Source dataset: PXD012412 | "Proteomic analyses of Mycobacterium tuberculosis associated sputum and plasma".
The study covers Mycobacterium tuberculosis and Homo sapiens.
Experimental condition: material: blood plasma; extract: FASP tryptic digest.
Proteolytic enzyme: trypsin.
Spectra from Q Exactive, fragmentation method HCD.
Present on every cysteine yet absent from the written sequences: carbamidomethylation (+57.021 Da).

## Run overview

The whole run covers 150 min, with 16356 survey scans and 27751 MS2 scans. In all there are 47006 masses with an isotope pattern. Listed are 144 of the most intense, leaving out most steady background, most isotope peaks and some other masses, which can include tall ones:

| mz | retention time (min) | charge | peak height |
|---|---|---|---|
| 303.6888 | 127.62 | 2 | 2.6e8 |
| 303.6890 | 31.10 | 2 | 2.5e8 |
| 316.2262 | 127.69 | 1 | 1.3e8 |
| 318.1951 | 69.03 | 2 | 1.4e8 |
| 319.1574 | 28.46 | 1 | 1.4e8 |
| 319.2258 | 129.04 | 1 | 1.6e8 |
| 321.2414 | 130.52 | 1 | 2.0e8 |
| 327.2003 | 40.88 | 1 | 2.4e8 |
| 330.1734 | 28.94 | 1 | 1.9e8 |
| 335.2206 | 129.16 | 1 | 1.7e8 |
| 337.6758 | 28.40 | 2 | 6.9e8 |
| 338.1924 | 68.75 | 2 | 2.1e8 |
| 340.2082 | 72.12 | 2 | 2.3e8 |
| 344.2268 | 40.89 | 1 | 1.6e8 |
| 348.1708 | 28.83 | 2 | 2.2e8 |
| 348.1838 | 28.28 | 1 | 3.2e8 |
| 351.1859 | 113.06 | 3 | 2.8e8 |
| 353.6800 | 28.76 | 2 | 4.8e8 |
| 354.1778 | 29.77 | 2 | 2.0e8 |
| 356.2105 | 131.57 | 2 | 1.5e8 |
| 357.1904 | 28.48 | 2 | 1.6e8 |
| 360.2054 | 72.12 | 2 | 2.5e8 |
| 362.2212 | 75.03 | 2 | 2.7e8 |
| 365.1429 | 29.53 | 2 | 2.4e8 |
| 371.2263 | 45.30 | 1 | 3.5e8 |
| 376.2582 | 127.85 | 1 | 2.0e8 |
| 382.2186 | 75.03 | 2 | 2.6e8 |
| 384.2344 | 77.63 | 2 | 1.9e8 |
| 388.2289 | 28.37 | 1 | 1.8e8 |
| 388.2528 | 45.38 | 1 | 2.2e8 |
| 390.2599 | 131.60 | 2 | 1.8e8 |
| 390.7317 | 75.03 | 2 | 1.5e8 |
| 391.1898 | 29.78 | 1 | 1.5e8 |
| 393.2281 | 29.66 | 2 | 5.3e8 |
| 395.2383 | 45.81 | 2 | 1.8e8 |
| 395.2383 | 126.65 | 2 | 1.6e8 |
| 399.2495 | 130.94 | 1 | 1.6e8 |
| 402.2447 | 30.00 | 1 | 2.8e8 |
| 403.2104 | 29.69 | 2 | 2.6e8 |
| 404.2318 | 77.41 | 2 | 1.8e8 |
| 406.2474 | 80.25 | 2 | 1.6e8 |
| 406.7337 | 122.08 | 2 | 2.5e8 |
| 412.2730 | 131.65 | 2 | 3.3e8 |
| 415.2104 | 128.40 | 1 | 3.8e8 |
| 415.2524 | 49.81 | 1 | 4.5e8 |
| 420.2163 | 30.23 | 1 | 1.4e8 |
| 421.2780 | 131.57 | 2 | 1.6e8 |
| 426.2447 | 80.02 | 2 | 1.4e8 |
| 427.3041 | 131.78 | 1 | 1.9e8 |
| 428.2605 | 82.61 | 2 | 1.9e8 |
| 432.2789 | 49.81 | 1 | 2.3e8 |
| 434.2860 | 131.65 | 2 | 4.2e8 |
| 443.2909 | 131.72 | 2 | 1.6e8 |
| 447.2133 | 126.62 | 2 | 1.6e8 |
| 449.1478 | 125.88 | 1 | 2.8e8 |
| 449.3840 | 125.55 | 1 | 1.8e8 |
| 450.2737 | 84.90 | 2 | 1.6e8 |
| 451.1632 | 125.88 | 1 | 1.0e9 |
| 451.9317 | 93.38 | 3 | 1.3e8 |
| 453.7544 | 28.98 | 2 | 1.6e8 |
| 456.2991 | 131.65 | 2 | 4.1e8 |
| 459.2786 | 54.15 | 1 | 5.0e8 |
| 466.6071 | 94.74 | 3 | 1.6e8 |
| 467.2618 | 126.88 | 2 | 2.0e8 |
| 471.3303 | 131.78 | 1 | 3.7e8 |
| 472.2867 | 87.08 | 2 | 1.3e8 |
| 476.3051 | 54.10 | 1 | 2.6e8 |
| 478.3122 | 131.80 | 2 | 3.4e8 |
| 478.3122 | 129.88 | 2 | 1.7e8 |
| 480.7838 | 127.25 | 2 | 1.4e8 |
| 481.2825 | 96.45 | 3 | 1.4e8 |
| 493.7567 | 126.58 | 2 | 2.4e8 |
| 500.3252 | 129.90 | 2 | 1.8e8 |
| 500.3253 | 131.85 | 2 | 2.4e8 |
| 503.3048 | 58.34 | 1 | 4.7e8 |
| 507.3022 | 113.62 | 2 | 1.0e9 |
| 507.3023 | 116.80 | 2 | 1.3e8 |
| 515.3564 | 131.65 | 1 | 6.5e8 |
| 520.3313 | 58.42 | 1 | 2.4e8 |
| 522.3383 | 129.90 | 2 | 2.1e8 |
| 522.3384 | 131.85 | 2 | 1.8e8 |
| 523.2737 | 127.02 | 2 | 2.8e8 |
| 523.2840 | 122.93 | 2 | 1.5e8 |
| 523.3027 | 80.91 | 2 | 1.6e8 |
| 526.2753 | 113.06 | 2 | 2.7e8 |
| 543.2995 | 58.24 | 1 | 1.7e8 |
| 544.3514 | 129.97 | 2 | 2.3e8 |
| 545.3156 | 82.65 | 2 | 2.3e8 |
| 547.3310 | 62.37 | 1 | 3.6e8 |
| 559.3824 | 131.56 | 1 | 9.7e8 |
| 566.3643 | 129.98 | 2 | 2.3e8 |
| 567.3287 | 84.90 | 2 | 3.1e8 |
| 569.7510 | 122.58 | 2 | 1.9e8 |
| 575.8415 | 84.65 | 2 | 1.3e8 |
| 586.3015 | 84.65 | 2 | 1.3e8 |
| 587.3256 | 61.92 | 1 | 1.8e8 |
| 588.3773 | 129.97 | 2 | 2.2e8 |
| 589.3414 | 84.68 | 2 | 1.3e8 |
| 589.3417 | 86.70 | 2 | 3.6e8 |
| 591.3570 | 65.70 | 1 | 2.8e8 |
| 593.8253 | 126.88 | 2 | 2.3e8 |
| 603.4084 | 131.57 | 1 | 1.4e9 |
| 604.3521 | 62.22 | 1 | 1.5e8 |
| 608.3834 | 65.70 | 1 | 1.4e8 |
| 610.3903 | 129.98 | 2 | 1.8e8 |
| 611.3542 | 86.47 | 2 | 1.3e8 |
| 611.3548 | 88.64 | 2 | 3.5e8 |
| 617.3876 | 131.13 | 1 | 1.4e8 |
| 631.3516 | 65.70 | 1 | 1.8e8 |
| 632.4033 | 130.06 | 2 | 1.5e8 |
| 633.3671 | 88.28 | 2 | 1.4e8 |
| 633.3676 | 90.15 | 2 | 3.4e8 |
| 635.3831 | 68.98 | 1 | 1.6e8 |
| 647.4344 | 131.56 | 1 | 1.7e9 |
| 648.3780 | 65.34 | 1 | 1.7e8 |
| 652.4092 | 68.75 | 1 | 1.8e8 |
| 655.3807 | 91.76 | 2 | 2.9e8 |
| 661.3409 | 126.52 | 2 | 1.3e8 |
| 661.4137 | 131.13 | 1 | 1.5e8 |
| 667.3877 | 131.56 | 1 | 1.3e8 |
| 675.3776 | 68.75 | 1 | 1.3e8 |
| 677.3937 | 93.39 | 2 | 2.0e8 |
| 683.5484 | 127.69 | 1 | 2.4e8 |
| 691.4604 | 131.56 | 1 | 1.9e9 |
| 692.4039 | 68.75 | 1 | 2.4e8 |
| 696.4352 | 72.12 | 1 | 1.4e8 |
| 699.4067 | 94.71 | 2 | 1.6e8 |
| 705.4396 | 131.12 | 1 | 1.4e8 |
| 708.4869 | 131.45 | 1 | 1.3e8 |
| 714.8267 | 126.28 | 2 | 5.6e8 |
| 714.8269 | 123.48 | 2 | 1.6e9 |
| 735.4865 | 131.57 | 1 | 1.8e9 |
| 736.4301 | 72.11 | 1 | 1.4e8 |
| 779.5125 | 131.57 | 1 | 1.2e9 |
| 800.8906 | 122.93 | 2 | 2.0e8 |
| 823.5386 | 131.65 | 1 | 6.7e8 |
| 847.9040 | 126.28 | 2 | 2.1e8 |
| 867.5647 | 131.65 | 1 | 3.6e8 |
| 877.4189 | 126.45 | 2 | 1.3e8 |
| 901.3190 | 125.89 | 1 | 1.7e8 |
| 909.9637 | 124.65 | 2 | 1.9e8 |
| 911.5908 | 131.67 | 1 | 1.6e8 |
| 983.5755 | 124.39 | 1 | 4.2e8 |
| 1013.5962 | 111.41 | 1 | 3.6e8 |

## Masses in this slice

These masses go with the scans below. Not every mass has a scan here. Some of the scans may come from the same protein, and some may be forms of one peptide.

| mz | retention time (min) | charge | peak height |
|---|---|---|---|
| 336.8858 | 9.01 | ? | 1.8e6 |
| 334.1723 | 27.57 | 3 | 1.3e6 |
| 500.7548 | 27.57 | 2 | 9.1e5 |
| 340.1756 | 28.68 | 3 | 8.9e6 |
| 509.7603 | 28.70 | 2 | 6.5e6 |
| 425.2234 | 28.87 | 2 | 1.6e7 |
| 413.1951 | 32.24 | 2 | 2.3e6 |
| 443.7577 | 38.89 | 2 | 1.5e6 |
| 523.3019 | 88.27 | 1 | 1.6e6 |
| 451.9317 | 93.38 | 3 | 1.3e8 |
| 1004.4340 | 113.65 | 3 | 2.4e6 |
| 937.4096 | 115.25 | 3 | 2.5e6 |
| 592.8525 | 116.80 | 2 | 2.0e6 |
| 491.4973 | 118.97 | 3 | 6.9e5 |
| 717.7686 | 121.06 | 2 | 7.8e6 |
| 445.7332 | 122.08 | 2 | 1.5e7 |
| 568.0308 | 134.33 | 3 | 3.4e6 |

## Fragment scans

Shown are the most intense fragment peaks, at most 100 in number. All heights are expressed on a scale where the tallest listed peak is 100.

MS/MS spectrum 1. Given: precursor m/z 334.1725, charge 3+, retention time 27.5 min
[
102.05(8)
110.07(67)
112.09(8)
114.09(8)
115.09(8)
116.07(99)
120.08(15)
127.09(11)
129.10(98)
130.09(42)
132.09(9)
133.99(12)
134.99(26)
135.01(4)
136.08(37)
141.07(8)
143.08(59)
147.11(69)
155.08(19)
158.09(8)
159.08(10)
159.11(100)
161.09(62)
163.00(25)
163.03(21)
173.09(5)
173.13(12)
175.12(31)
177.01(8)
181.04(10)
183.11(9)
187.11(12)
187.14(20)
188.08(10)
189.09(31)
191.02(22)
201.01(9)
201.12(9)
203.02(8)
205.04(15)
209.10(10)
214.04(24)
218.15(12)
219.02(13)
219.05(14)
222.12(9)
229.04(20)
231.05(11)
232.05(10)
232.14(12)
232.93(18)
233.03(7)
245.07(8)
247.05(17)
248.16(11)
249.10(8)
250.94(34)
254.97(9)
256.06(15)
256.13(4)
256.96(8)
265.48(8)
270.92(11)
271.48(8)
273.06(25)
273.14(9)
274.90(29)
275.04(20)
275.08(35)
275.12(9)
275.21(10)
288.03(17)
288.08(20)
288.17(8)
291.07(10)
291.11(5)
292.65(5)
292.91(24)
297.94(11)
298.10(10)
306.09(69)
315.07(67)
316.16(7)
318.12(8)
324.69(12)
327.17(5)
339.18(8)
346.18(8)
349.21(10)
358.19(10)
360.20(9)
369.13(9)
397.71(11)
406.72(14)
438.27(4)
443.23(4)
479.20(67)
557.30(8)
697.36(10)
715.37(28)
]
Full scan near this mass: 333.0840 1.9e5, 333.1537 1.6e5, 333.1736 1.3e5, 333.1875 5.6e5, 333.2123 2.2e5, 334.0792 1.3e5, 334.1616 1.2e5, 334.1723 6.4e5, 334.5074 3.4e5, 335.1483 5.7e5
Potential peptides:
  STPGTAHTTK	0.99
Protein: Mucin-5B (MUC5B, Q9HC84)
Peak identities:
110.07 immonium H
116.07 y2-NH3++
129.10 y1-H2O+
130.09 y1-NH3+
147.11 y1+
161.09 a2+
189.09 b2+
248.16 y2+
256.13 TPG internal
271.48 y8+++
327.17 PGTA internal
349.21 y3+
358.19 y7++
397.71 y8-H2O++
406.72 y8++
557.30 y5+
697.36 y7-H2O+
715.37 y7+

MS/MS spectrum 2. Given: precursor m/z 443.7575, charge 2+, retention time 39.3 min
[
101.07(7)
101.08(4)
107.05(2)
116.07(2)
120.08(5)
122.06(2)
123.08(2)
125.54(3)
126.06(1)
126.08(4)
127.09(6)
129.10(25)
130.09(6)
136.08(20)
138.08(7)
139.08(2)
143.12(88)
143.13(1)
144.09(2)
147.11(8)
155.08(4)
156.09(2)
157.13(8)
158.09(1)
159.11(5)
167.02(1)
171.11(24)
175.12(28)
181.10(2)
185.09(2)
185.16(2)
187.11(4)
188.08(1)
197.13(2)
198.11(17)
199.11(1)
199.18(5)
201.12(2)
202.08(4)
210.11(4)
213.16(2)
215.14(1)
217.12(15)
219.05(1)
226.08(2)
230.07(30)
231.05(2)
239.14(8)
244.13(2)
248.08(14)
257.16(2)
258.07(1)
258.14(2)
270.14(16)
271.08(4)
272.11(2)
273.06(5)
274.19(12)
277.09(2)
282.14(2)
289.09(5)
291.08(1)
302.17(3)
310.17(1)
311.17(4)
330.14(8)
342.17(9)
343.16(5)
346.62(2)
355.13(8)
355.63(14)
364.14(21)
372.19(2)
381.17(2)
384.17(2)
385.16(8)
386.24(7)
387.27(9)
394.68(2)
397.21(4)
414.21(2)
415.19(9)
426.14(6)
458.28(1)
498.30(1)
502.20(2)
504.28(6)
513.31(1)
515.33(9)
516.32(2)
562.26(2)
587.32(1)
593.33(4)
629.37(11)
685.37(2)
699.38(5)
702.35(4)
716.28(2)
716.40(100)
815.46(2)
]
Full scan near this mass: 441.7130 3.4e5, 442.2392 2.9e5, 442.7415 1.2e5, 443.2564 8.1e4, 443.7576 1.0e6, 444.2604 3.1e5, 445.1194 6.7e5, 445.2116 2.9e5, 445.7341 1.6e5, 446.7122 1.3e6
Potential peptides:
  AVSNQIVR	0.99
Protein: Eosinophil peroxidase (EPX, P11678)
Peak identities:
101.07 immonium Q
143.12 a2+
158.09 y1-NH3+
159.11 VS-CO internal
171.11 b2+
175.12 y1+
185.16 IV-CO internal
187.11 VS internal
202.08 SN internal
213.16 IV internal
257.16 y2-NH3+
258.14 b3+
274.19 y2+
330.14 SNQ internal
372.19 b4+
387.27 y3+
498.30 y4-NH3+
515.33 y4+
629.37 y5+
699.38 y6-NH3+
716.40 y6+
815.46 y7+

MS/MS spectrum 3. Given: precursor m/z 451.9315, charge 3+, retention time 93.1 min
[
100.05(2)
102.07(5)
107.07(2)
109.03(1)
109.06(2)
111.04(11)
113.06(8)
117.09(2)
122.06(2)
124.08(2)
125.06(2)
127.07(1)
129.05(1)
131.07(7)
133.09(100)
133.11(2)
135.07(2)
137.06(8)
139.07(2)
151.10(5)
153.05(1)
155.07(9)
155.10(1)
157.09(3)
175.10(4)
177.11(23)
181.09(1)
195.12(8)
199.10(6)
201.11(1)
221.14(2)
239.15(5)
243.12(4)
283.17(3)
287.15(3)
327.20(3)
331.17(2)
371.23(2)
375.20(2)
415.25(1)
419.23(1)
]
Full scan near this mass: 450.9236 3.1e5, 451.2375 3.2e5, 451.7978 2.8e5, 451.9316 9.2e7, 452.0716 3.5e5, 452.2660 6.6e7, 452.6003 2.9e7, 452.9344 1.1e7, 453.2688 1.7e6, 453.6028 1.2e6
Potential peptides: no reliable match

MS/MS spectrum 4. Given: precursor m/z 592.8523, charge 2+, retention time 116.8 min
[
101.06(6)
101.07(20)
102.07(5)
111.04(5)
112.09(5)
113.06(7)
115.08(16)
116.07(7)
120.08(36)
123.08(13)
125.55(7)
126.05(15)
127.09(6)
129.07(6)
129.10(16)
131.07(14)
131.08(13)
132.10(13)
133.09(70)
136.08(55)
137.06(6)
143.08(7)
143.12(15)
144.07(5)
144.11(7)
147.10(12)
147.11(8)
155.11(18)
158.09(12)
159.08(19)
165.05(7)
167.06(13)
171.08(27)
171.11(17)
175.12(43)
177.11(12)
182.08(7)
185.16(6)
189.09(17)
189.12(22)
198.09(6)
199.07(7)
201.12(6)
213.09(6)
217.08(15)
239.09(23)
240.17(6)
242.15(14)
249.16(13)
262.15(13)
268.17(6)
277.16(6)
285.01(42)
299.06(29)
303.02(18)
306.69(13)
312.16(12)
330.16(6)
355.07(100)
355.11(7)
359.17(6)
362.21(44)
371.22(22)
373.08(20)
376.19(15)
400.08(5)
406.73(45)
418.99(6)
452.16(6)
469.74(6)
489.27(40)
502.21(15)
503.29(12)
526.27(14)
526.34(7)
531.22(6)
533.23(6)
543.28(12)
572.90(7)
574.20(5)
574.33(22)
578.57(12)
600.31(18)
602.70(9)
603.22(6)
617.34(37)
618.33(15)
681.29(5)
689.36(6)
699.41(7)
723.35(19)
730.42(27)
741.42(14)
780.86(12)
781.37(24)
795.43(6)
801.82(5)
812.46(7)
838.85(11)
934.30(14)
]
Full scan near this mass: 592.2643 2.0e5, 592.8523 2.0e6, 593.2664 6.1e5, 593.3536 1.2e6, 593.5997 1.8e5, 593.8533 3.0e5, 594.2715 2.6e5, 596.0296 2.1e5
Potential peptides:
  (carb)-KLVAASQAALGL	0.30
  none of these	0.70
Protein: Albumin (ALB, P02768), if the peptide is right
Peak identities:
101.07 immonium Q
132.10 y1+
144.11 a1+
171.11 y2-H2O+
189.12 y2+
268.17 b2-NH3+
362.21 b7-H2O++
371.22 b7++
406.73 b8++
526.34 b5+
730.42 y8+
741.42 b7+
795.43 b8-NH3+
812.46 b8+

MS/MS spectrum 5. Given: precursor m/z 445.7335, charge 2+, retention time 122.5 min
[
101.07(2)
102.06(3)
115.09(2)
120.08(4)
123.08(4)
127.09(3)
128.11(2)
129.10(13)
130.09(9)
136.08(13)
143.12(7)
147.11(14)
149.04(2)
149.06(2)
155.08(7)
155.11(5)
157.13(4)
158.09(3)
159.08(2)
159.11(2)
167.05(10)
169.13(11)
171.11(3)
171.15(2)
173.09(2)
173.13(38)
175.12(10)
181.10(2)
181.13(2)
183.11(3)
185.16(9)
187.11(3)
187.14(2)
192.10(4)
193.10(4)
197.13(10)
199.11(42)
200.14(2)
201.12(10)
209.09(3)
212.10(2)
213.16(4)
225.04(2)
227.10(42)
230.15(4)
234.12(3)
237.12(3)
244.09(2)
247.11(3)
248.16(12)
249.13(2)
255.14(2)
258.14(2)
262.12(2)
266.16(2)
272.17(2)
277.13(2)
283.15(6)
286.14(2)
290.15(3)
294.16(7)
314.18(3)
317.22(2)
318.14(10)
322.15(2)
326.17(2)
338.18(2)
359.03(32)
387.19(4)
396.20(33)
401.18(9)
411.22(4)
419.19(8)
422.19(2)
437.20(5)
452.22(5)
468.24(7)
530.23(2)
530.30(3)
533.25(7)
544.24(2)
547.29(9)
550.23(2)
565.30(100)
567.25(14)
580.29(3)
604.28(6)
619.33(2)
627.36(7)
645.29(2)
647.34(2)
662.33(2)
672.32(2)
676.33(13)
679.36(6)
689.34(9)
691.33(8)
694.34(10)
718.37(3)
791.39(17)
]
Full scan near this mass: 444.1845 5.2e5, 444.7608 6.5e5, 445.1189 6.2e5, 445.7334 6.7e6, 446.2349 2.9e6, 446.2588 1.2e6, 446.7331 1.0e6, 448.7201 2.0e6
Potential peptides:
  VPEPGYTK	0.99
Protein: Small proline-rich protein 3 (SPRR3, Q9UBC9)
Peak identities:
102.06 immonium E
129.10 y1-H2O+
130.09 y1-NH3+
136.08 immonium Y
147.11 y1+
169.13 a2+
197.13 b2+
230.15 y2-H2O+
248.16 y2+
283.15 y5++
318.14 PGY internal
326.17 b3+
387.19 y7-H2O++
396.20 y7++
411.22 y3+
419.19 PGYT internal
468.24 y4+
544.24 PEPGY internal
547.29 y5-H2O+
565.30 y5+
676.33 y6-H2O+
694.34 y6+
791.39 y7+

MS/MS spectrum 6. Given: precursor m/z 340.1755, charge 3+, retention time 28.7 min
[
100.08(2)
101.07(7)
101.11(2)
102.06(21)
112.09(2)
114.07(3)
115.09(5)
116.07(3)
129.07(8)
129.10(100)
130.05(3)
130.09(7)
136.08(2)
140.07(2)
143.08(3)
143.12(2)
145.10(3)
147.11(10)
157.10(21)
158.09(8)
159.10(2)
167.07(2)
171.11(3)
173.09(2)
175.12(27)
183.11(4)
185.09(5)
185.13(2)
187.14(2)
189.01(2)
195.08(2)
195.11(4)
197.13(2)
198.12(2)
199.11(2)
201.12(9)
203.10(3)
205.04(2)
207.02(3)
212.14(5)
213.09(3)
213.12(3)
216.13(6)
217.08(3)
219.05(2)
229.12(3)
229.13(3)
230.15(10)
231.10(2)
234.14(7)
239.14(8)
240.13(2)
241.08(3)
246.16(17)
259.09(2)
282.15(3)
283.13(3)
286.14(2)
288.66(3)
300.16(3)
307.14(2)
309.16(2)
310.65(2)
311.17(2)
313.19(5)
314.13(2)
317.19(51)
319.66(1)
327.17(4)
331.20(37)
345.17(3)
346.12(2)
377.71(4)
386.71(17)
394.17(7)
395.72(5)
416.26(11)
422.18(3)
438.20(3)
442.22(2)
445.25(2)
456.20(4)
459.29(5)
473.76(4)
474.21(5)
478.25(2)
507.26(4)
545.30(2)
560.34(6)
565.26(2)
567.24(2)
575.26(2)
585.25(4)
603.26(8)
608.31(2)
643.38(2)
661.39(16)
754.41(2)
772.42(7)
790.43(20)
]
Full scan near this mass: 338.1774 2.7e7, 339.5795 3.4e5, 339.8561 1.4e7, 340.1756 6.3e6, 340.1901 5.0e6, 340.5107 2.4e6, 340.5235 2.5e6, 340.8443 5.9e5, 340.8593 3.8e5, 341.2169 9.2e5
Potential peptides:
  KSEEEVAAR	0.99
Protein: Lactotransferrin (LTF, P02788)
Peak identities:
101.11 a1+
102.06 immonium E
112.09 immonium R-NH3
158.09 y1-NH3+
159.10 y3++
173.09 b3++
175.12 y1+
198.12 b2-H2O+
199.11 b2-NH3+
216.13 b2+
229.13 y2-NH3+
246.16 y2+
300.16 y3-NH3+
317.19 y3+
327.17 b3-H2O+
345.17 b3+
346.12 SEE internal
416.26 y4+
456.20 b4-H2O+
474.21 b4+
545.30 y5+
585.25 b5-H2O+
603.26 b5+

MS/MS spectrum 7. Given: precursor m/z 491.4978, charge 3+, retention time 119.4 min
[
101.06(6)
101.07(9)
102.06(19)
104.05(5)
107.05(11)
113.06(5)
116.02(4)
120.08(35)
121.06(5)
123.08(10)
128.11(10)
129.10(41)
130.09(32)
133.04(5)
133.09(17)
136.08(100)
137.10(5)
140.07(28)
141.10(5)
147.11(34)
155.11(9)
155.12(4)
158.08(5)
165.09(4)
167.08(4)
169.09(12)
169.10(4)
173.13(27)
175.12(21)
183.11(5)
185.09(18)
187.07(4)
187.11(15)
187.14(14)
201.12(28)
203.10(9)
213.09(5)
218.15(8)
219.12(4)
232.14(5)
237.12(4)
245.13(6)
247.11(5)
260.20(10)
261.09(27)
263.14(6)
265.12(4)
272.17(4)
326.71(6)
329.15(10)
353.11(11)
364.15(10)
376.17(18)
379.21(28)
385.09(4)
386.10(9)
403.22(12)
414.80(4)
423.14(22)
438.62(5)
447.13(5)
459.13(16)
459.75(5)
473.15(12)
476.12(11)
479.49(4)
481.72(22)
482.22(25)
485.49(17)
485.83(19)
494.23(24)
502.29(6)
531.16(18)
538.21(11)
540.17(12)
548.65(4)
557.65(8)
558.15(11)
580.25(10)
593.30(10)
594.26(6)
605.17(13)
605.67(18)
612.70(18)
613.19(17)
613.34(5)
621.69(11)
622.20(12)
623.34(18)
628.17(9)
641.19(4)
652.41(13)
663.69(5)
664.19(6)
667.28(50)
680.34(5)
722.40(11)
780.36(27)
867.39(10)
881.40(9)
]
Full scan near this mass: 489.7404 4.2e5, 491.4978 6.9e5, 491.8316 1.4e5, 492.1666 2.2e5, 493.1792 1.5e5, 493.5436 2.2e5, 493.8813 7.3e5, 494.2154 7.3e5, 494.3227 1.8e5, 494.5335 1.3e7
Potential peptides:
  ETYGEMADCCAK + a calcium ion in place of two protons (+37.947 Da) (site open)	0.90
Protein: Albumin (ALB, P02768)
Peak identities:
102.06 a1+
104.05 immonium M
129.10 y1-H2O+
130.09 y1-NH3+
133.04 immonium C(cam)
136.08 immonium Y
147.11 y1+
201.12 y2-NH3+
203.10 a2+
213.09 b2-H2O+
218.15 y2+
414.80 y10+++
438.62 y7-NH3++
447.13 y7++
485.49 parent-H2O+++
485.83 parent-H2O+++ M+1
531.16 y9-H2O++
538.21 y4+
540.17 y9++
612.70 y10-H2O++
613.19 y10-NH3++
621.69 y10++
622.20 y10++ M+1

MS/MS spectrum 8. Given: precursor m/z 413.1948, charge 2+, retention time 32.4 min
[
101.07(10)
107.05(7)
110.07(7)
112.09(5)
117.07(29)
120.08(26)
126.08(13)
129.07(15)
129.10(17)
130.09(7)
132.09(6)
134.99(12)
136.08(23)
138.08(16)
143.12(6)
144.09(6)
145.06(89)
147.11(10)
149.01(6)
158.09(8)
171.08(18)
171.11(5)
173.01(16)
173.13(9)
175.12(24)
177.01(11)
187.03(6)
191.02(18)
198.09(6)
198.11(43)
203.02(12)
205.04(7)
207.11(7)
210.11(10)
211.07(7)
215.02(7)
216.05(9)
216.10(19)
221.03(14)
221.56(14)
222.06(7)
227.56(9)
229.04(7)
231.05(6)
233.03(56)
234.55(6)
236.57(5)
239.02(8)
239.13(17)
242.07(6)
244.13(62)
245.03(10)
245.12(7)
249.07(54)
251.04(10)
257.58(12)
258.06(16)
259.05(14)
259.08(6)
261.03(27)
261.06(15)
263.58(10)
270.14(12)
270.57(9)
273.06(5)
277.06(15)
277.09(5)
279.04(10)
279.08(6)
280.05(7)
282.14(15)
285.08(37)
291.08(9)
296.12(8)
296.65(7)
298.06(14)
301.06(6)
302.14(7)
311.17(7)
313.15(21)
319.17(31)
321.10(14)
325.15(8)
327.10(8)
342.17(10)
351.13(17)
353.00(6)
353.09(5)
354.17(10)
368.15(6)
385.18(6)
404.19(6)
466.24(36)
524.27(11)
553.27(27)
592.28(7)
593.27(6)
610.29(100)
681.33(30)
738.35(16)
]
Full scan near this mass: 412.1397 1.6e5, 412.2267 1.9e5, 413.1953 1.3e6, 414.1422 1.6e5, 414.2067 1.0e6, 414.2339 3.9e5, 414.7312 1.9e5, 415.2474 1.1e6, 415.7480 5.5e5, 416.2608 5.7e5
Potential peptides:
  SGAGSFGSR	0.99
Protein: Keratin, type II cytoskeletal 2 oral (KRT76, Q01546) (or a close relative), a common contaminant
Peak identities:
112.09 immonium R-NH3
117.07 a2+
120.08 immonium F
145.06 b2+
158.09 y1-NH3+
175.12 y1+
198.09 b3-H2O+
216.10 b3+
245.12 y2-NH3+
296.65 y6-H2O++
302.14 y3-NH3+
319.17 y3+
404.19 parent-H2O++
466.24 y4+
553.27 y5+
592.28 y6-H2O+
593.27 y6-NH3+
610.29 y6+
681.33 y7+
738.35 y8+

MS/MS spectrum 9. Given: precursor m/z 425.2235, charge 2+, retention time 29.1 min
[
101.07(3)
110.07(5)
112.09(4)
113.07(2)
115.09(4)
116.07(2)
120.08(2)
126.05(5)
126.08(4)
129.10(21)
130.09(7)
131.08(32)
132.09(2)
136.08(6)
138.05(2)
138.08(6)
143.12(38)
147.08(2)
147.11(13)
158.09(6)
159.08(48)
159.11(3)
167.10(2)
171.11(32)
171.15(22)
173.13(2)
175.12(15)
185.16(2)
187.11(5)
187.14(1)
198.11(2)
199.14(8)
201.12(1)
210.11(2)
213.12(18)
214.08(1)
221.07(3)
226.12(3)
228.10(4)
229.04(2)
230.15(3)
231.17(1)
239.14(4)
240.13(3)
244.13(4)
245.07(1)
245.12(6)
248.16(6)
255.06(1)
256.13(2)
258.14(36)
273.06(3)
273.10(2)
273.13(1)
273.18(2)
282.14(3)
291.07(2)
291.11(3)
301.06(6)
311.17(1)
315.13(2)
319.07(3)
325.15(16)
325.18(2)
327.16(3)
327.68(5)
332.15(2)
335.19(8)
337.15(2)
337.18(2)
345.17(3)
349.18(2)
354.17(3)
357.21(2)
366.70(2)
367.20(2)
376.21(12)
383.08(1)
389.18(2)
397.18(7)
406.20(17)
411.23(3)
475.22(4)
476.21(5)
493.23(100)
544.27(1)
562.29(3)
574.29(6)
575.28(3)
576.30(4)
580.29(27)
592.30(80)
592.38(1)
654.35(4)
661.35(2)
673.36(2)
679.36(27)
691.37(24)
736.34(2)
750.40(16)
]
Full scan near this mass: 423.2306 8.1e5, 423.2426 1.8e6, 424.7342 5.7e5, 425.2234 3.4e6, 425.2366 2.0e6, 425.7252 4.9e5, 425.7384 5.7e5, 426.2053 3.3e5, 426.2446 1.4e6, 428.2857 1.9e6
Potential peptides:
  SAVVSGSSR	0.99
Protein: Keratin, type II cytoskeletal 2 oral (KRT76, Q01546) (or a close relative), a common contaminant
Peak identities:
112.09 immonium R-NH3
131.08 a2+
132.09 a2+ M+1
143.12 AV-CO internal
158.09 y1-NH3+
159.08 b2+
159.11 VS-CO internal
171.11 AV internal
171.15 VV-CO internal
175.12 y1+
187.11 VS internal
199.14 VV internal
226.12 VSG-H2O internal
230.15 a3+
240.13 b3-H2O+
244.13 VSG internal
245.12 y2-NH3+
258.14 b3+
332.15 y3-NH3+
337.18 y7-H2O++
349.18 y3+
357.21 b4+
389.18 y4-NH3+
406.20 y4+
475.22 y5-H2O+
476.21 y5-NH3+
493.23 y5+
574.29 y6-H2O+
592.30 y6+
673.36 y7-H2O+
691.37 y7+

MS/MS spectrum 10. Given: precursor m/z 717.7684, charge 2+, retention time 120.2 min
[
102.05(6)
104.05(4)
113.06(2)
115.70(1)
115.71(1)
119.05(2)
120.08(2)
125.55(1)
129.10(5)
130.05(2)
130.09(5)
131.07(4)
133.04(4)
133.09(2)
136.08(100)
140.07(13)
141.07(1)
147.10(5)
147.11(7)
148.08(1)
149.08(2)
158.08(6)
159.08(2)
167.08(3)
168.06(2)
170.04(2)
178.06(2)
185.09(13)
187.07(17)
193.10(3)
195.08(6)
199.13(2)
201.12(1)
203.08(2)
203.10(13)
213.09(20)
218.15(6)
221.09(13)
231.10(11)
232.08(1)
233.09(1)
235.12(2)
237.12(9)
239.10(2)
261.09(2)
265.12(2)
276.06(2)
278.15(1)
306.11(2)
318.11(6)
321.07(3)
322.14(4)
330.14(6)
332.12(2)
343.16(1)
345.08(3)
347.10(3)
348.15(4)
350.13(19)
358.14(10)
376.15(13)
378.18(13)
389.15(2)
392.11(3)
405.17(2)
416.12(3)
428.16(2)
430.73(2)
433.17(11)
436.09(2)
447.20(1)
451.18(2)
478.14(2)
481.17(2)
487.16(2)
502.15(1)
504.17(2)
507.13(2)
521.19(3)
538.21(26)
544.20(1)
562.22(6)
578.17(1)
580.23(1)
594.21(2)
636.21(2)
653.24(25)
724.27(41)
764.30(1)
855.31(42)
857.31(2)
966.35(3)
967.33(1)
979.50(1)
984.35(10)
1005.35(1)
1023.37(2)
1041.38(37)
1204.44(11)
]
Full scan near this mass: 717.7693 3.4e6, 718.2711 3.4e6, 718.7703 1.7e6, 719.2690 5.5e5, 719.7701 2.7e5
Against scan 7, the neutral mass is about 37.95 Da lighter. Shared peaks include that scan's y1+, y2+ and y4+. Moved by the same mass, divided by the ion's charge: that scan's y7++ to 428.16, y9++ to 521.19.
Potential peptides:
  ETYGEMADCCAK	0.99
Protein: Albumin (ALB, P02768)
Peak identities:
102.05 a1+
104.05 immonium M
129.10 y1-H2O+
130.09 y1-NH3+
133.04 immonium C(cam)
136.08 immonium Y
147.11 y1+
159.08 GE-CO internal
187.07 GE internal
193.10 YG-CO internal
201.12 y2-NH3+
203.08 MA internal
203.10 a2+
213.09 b2-H2O+
218.15 y2+
221.09 YG internal
231.10 b2+
232.08 CA internal
233.09 EM-CO internal
237.12 TY-CO internal
261.09 EM internal
265.12 TY internal
276.06 DC internal
318.11 GEM internal
321.07 CC internal
322.14 TYG internal
332.12 EMA internal
347.10 ADC internal
350.13 YGE internal
376.15 b3-H2O+
378.18 y3+
389.15 GEMA internal
392.11 CCA internal
428.16 y7++
433.17 b4-H2O+
436.09 DCC internal
451.18 b4+
478.14 MADC internal
481.17 YGEM internal
507.13 ADCC internal
521.19 y9++
538.21 y4+
562.22 b5-H2O+
580.23 b5+
594.21 y10-NH3++
636.21 y5-NH3+
653.24 y5+
724.27 y6+
855.31 y7+
966.35 y8-H2O+
967.33 y8-NH3+
984.35 y8+
1023.37 y9-H2O+
1041.38 y9+
1204.44 y10+

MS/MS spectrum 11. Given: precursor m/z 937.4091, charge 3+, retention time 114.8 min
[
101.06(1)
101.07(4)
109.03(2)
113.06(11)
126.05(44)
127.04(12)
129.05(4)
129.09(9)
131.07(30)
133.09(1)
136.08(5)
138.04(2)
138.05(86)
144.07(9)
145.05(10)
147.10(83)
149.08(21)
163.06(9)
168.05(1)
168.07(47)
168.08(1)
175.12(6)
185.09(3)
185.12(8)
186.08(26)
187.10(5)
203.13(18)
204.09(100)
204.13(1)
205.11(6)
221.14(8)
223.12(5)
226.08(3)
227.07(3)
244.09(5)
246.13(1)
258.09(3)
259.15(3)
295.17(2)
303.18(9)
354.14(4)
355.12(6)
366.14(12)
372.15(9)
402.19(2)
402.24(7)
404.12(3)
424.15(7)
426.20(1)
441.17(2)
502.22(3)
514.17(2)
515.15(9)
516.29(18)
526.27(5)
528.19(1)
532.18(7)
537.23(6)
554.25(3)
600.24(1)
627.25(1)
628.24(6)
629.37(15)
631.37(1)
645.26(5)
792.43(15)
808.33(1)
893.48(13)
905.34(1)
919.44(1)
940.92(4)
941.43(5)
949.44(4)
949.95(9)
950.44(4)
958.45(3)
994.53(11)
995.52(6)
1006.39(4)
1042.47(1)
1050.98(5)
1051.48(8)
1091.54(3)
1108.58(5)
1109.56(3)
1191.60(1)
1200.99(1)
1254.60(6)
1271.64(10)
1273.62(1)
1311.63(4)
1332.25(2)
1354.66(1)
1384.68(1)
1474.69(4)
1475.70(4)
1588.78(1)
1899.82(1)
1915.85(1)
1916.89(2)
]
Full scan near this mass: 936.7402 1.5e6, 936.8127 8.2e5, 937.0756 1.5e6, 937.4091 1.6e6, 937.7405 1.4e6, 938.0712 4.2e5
Potential peptides: unassigned

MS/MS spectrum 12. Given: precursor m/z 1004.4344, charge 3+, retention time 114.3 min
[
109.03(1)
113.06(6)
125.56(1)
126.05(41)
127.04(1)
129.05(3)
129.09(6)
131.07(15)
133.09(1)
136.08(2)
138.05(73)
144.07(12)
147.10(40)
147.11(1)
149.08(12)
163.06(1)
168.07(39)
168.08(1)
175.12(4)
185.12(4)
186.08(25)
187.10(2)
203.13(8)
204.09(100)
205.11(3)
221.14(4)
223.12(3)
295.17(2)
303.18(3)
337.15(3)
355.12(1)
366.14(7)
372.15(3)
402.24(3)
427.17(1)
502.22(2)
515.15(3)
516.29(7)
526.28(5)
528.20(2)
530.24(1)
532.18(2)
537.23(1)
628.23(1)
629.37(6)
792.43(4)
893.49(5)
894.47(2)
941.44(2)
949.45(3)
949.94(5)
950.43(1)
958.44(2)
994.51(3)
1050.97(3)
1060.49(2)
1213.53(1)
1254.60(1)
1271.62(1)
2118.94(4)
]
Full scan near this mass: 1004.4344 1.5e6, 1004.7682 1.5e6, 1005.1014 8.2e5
Potential peptides:
  QDQCIYN(HexNAc3Hex3)TTYLNVQR	0.90
Protein: Alpha-1-acid glycoprotein 1 (ORM1, P02763)
Peak identities:
136.08 immonium Y
138.05 HexNAc fragment
144.07 HexNAc fragment
168.07 HexNAc-2H2O
175.12 y1+
186.08 HexNAc-H2O
204.09 HexNAc
303.18 y2+
355.12 b3-NH3+
366.14 HexHexNAc
372.15 b3+
402.24 y3+
515.15 b4-NH3+
516.29 y4+
528.20 Hex2HexNAc
532.18 b4+
628.23 b5-NH3+
629.37 y5+
792.43 y6+
958.44 Y0++
994.51 y8+
1254.60 y10-NH3+
1271.62 y10+
2118.94 Y1+

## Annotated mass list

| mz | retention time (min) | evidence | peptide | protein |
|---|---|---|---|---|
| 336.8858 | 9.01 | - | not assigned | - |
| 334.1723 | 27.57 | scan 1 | STPGTAHTTK | MUC5B |
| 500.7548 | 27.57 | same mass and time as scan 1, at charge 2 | STPGTAHTTK | MUC5B |
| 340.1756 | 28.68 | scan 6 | KSEEEVAAR | LTF |
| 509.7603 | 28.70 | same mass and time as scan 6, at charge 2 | KSEEEVAAR | LTF |
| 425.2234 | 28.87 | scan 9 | SAVVSGSSR | KRT76 (or a close relative), a contaminant |
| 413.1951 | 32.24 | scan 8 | SGAGSFGSR | KRT76 (or a close relative), a contaminant |
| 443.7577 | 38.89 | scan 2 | AVSNQIVR | EPX |
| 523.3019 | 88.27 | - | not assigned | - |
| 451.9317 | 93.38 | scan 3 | probably a PEG-type polymer or detergent, one of a series with steps of C2H4O | - |
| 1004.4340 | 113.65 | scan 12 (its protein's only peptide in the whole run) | QDQCIYN(HexNAc3Hex3)TTYLNVQR | ORM1 (rests on one peptide) |
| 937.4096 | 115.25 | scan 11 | not assigned | - |
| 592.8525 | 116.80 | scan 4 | (carb)-KLVAASQAALGL (only a guess) | ALB, if the peptide is right |
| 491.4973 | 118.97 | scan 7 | ETYGEMADCCAK plus a calcium ion in place of two protons (+37.947 Da), site not determined | ALB |
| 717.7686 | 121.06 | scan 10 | ETYGEMADCCAK | ALB |
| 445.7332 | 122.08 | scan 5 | VPEPGYTK | SPRR3 |
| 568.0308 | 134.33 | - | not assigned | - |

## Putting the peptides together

- Scans 8 and 9: 2 peptides of Keratin, type II cytoskeletal 2 oral (KRT76, Q01546), a common contaminant. These scans cover residues 21-29 and 48-56 of its 638 residues. 1 of the peptides could also come from a close relative.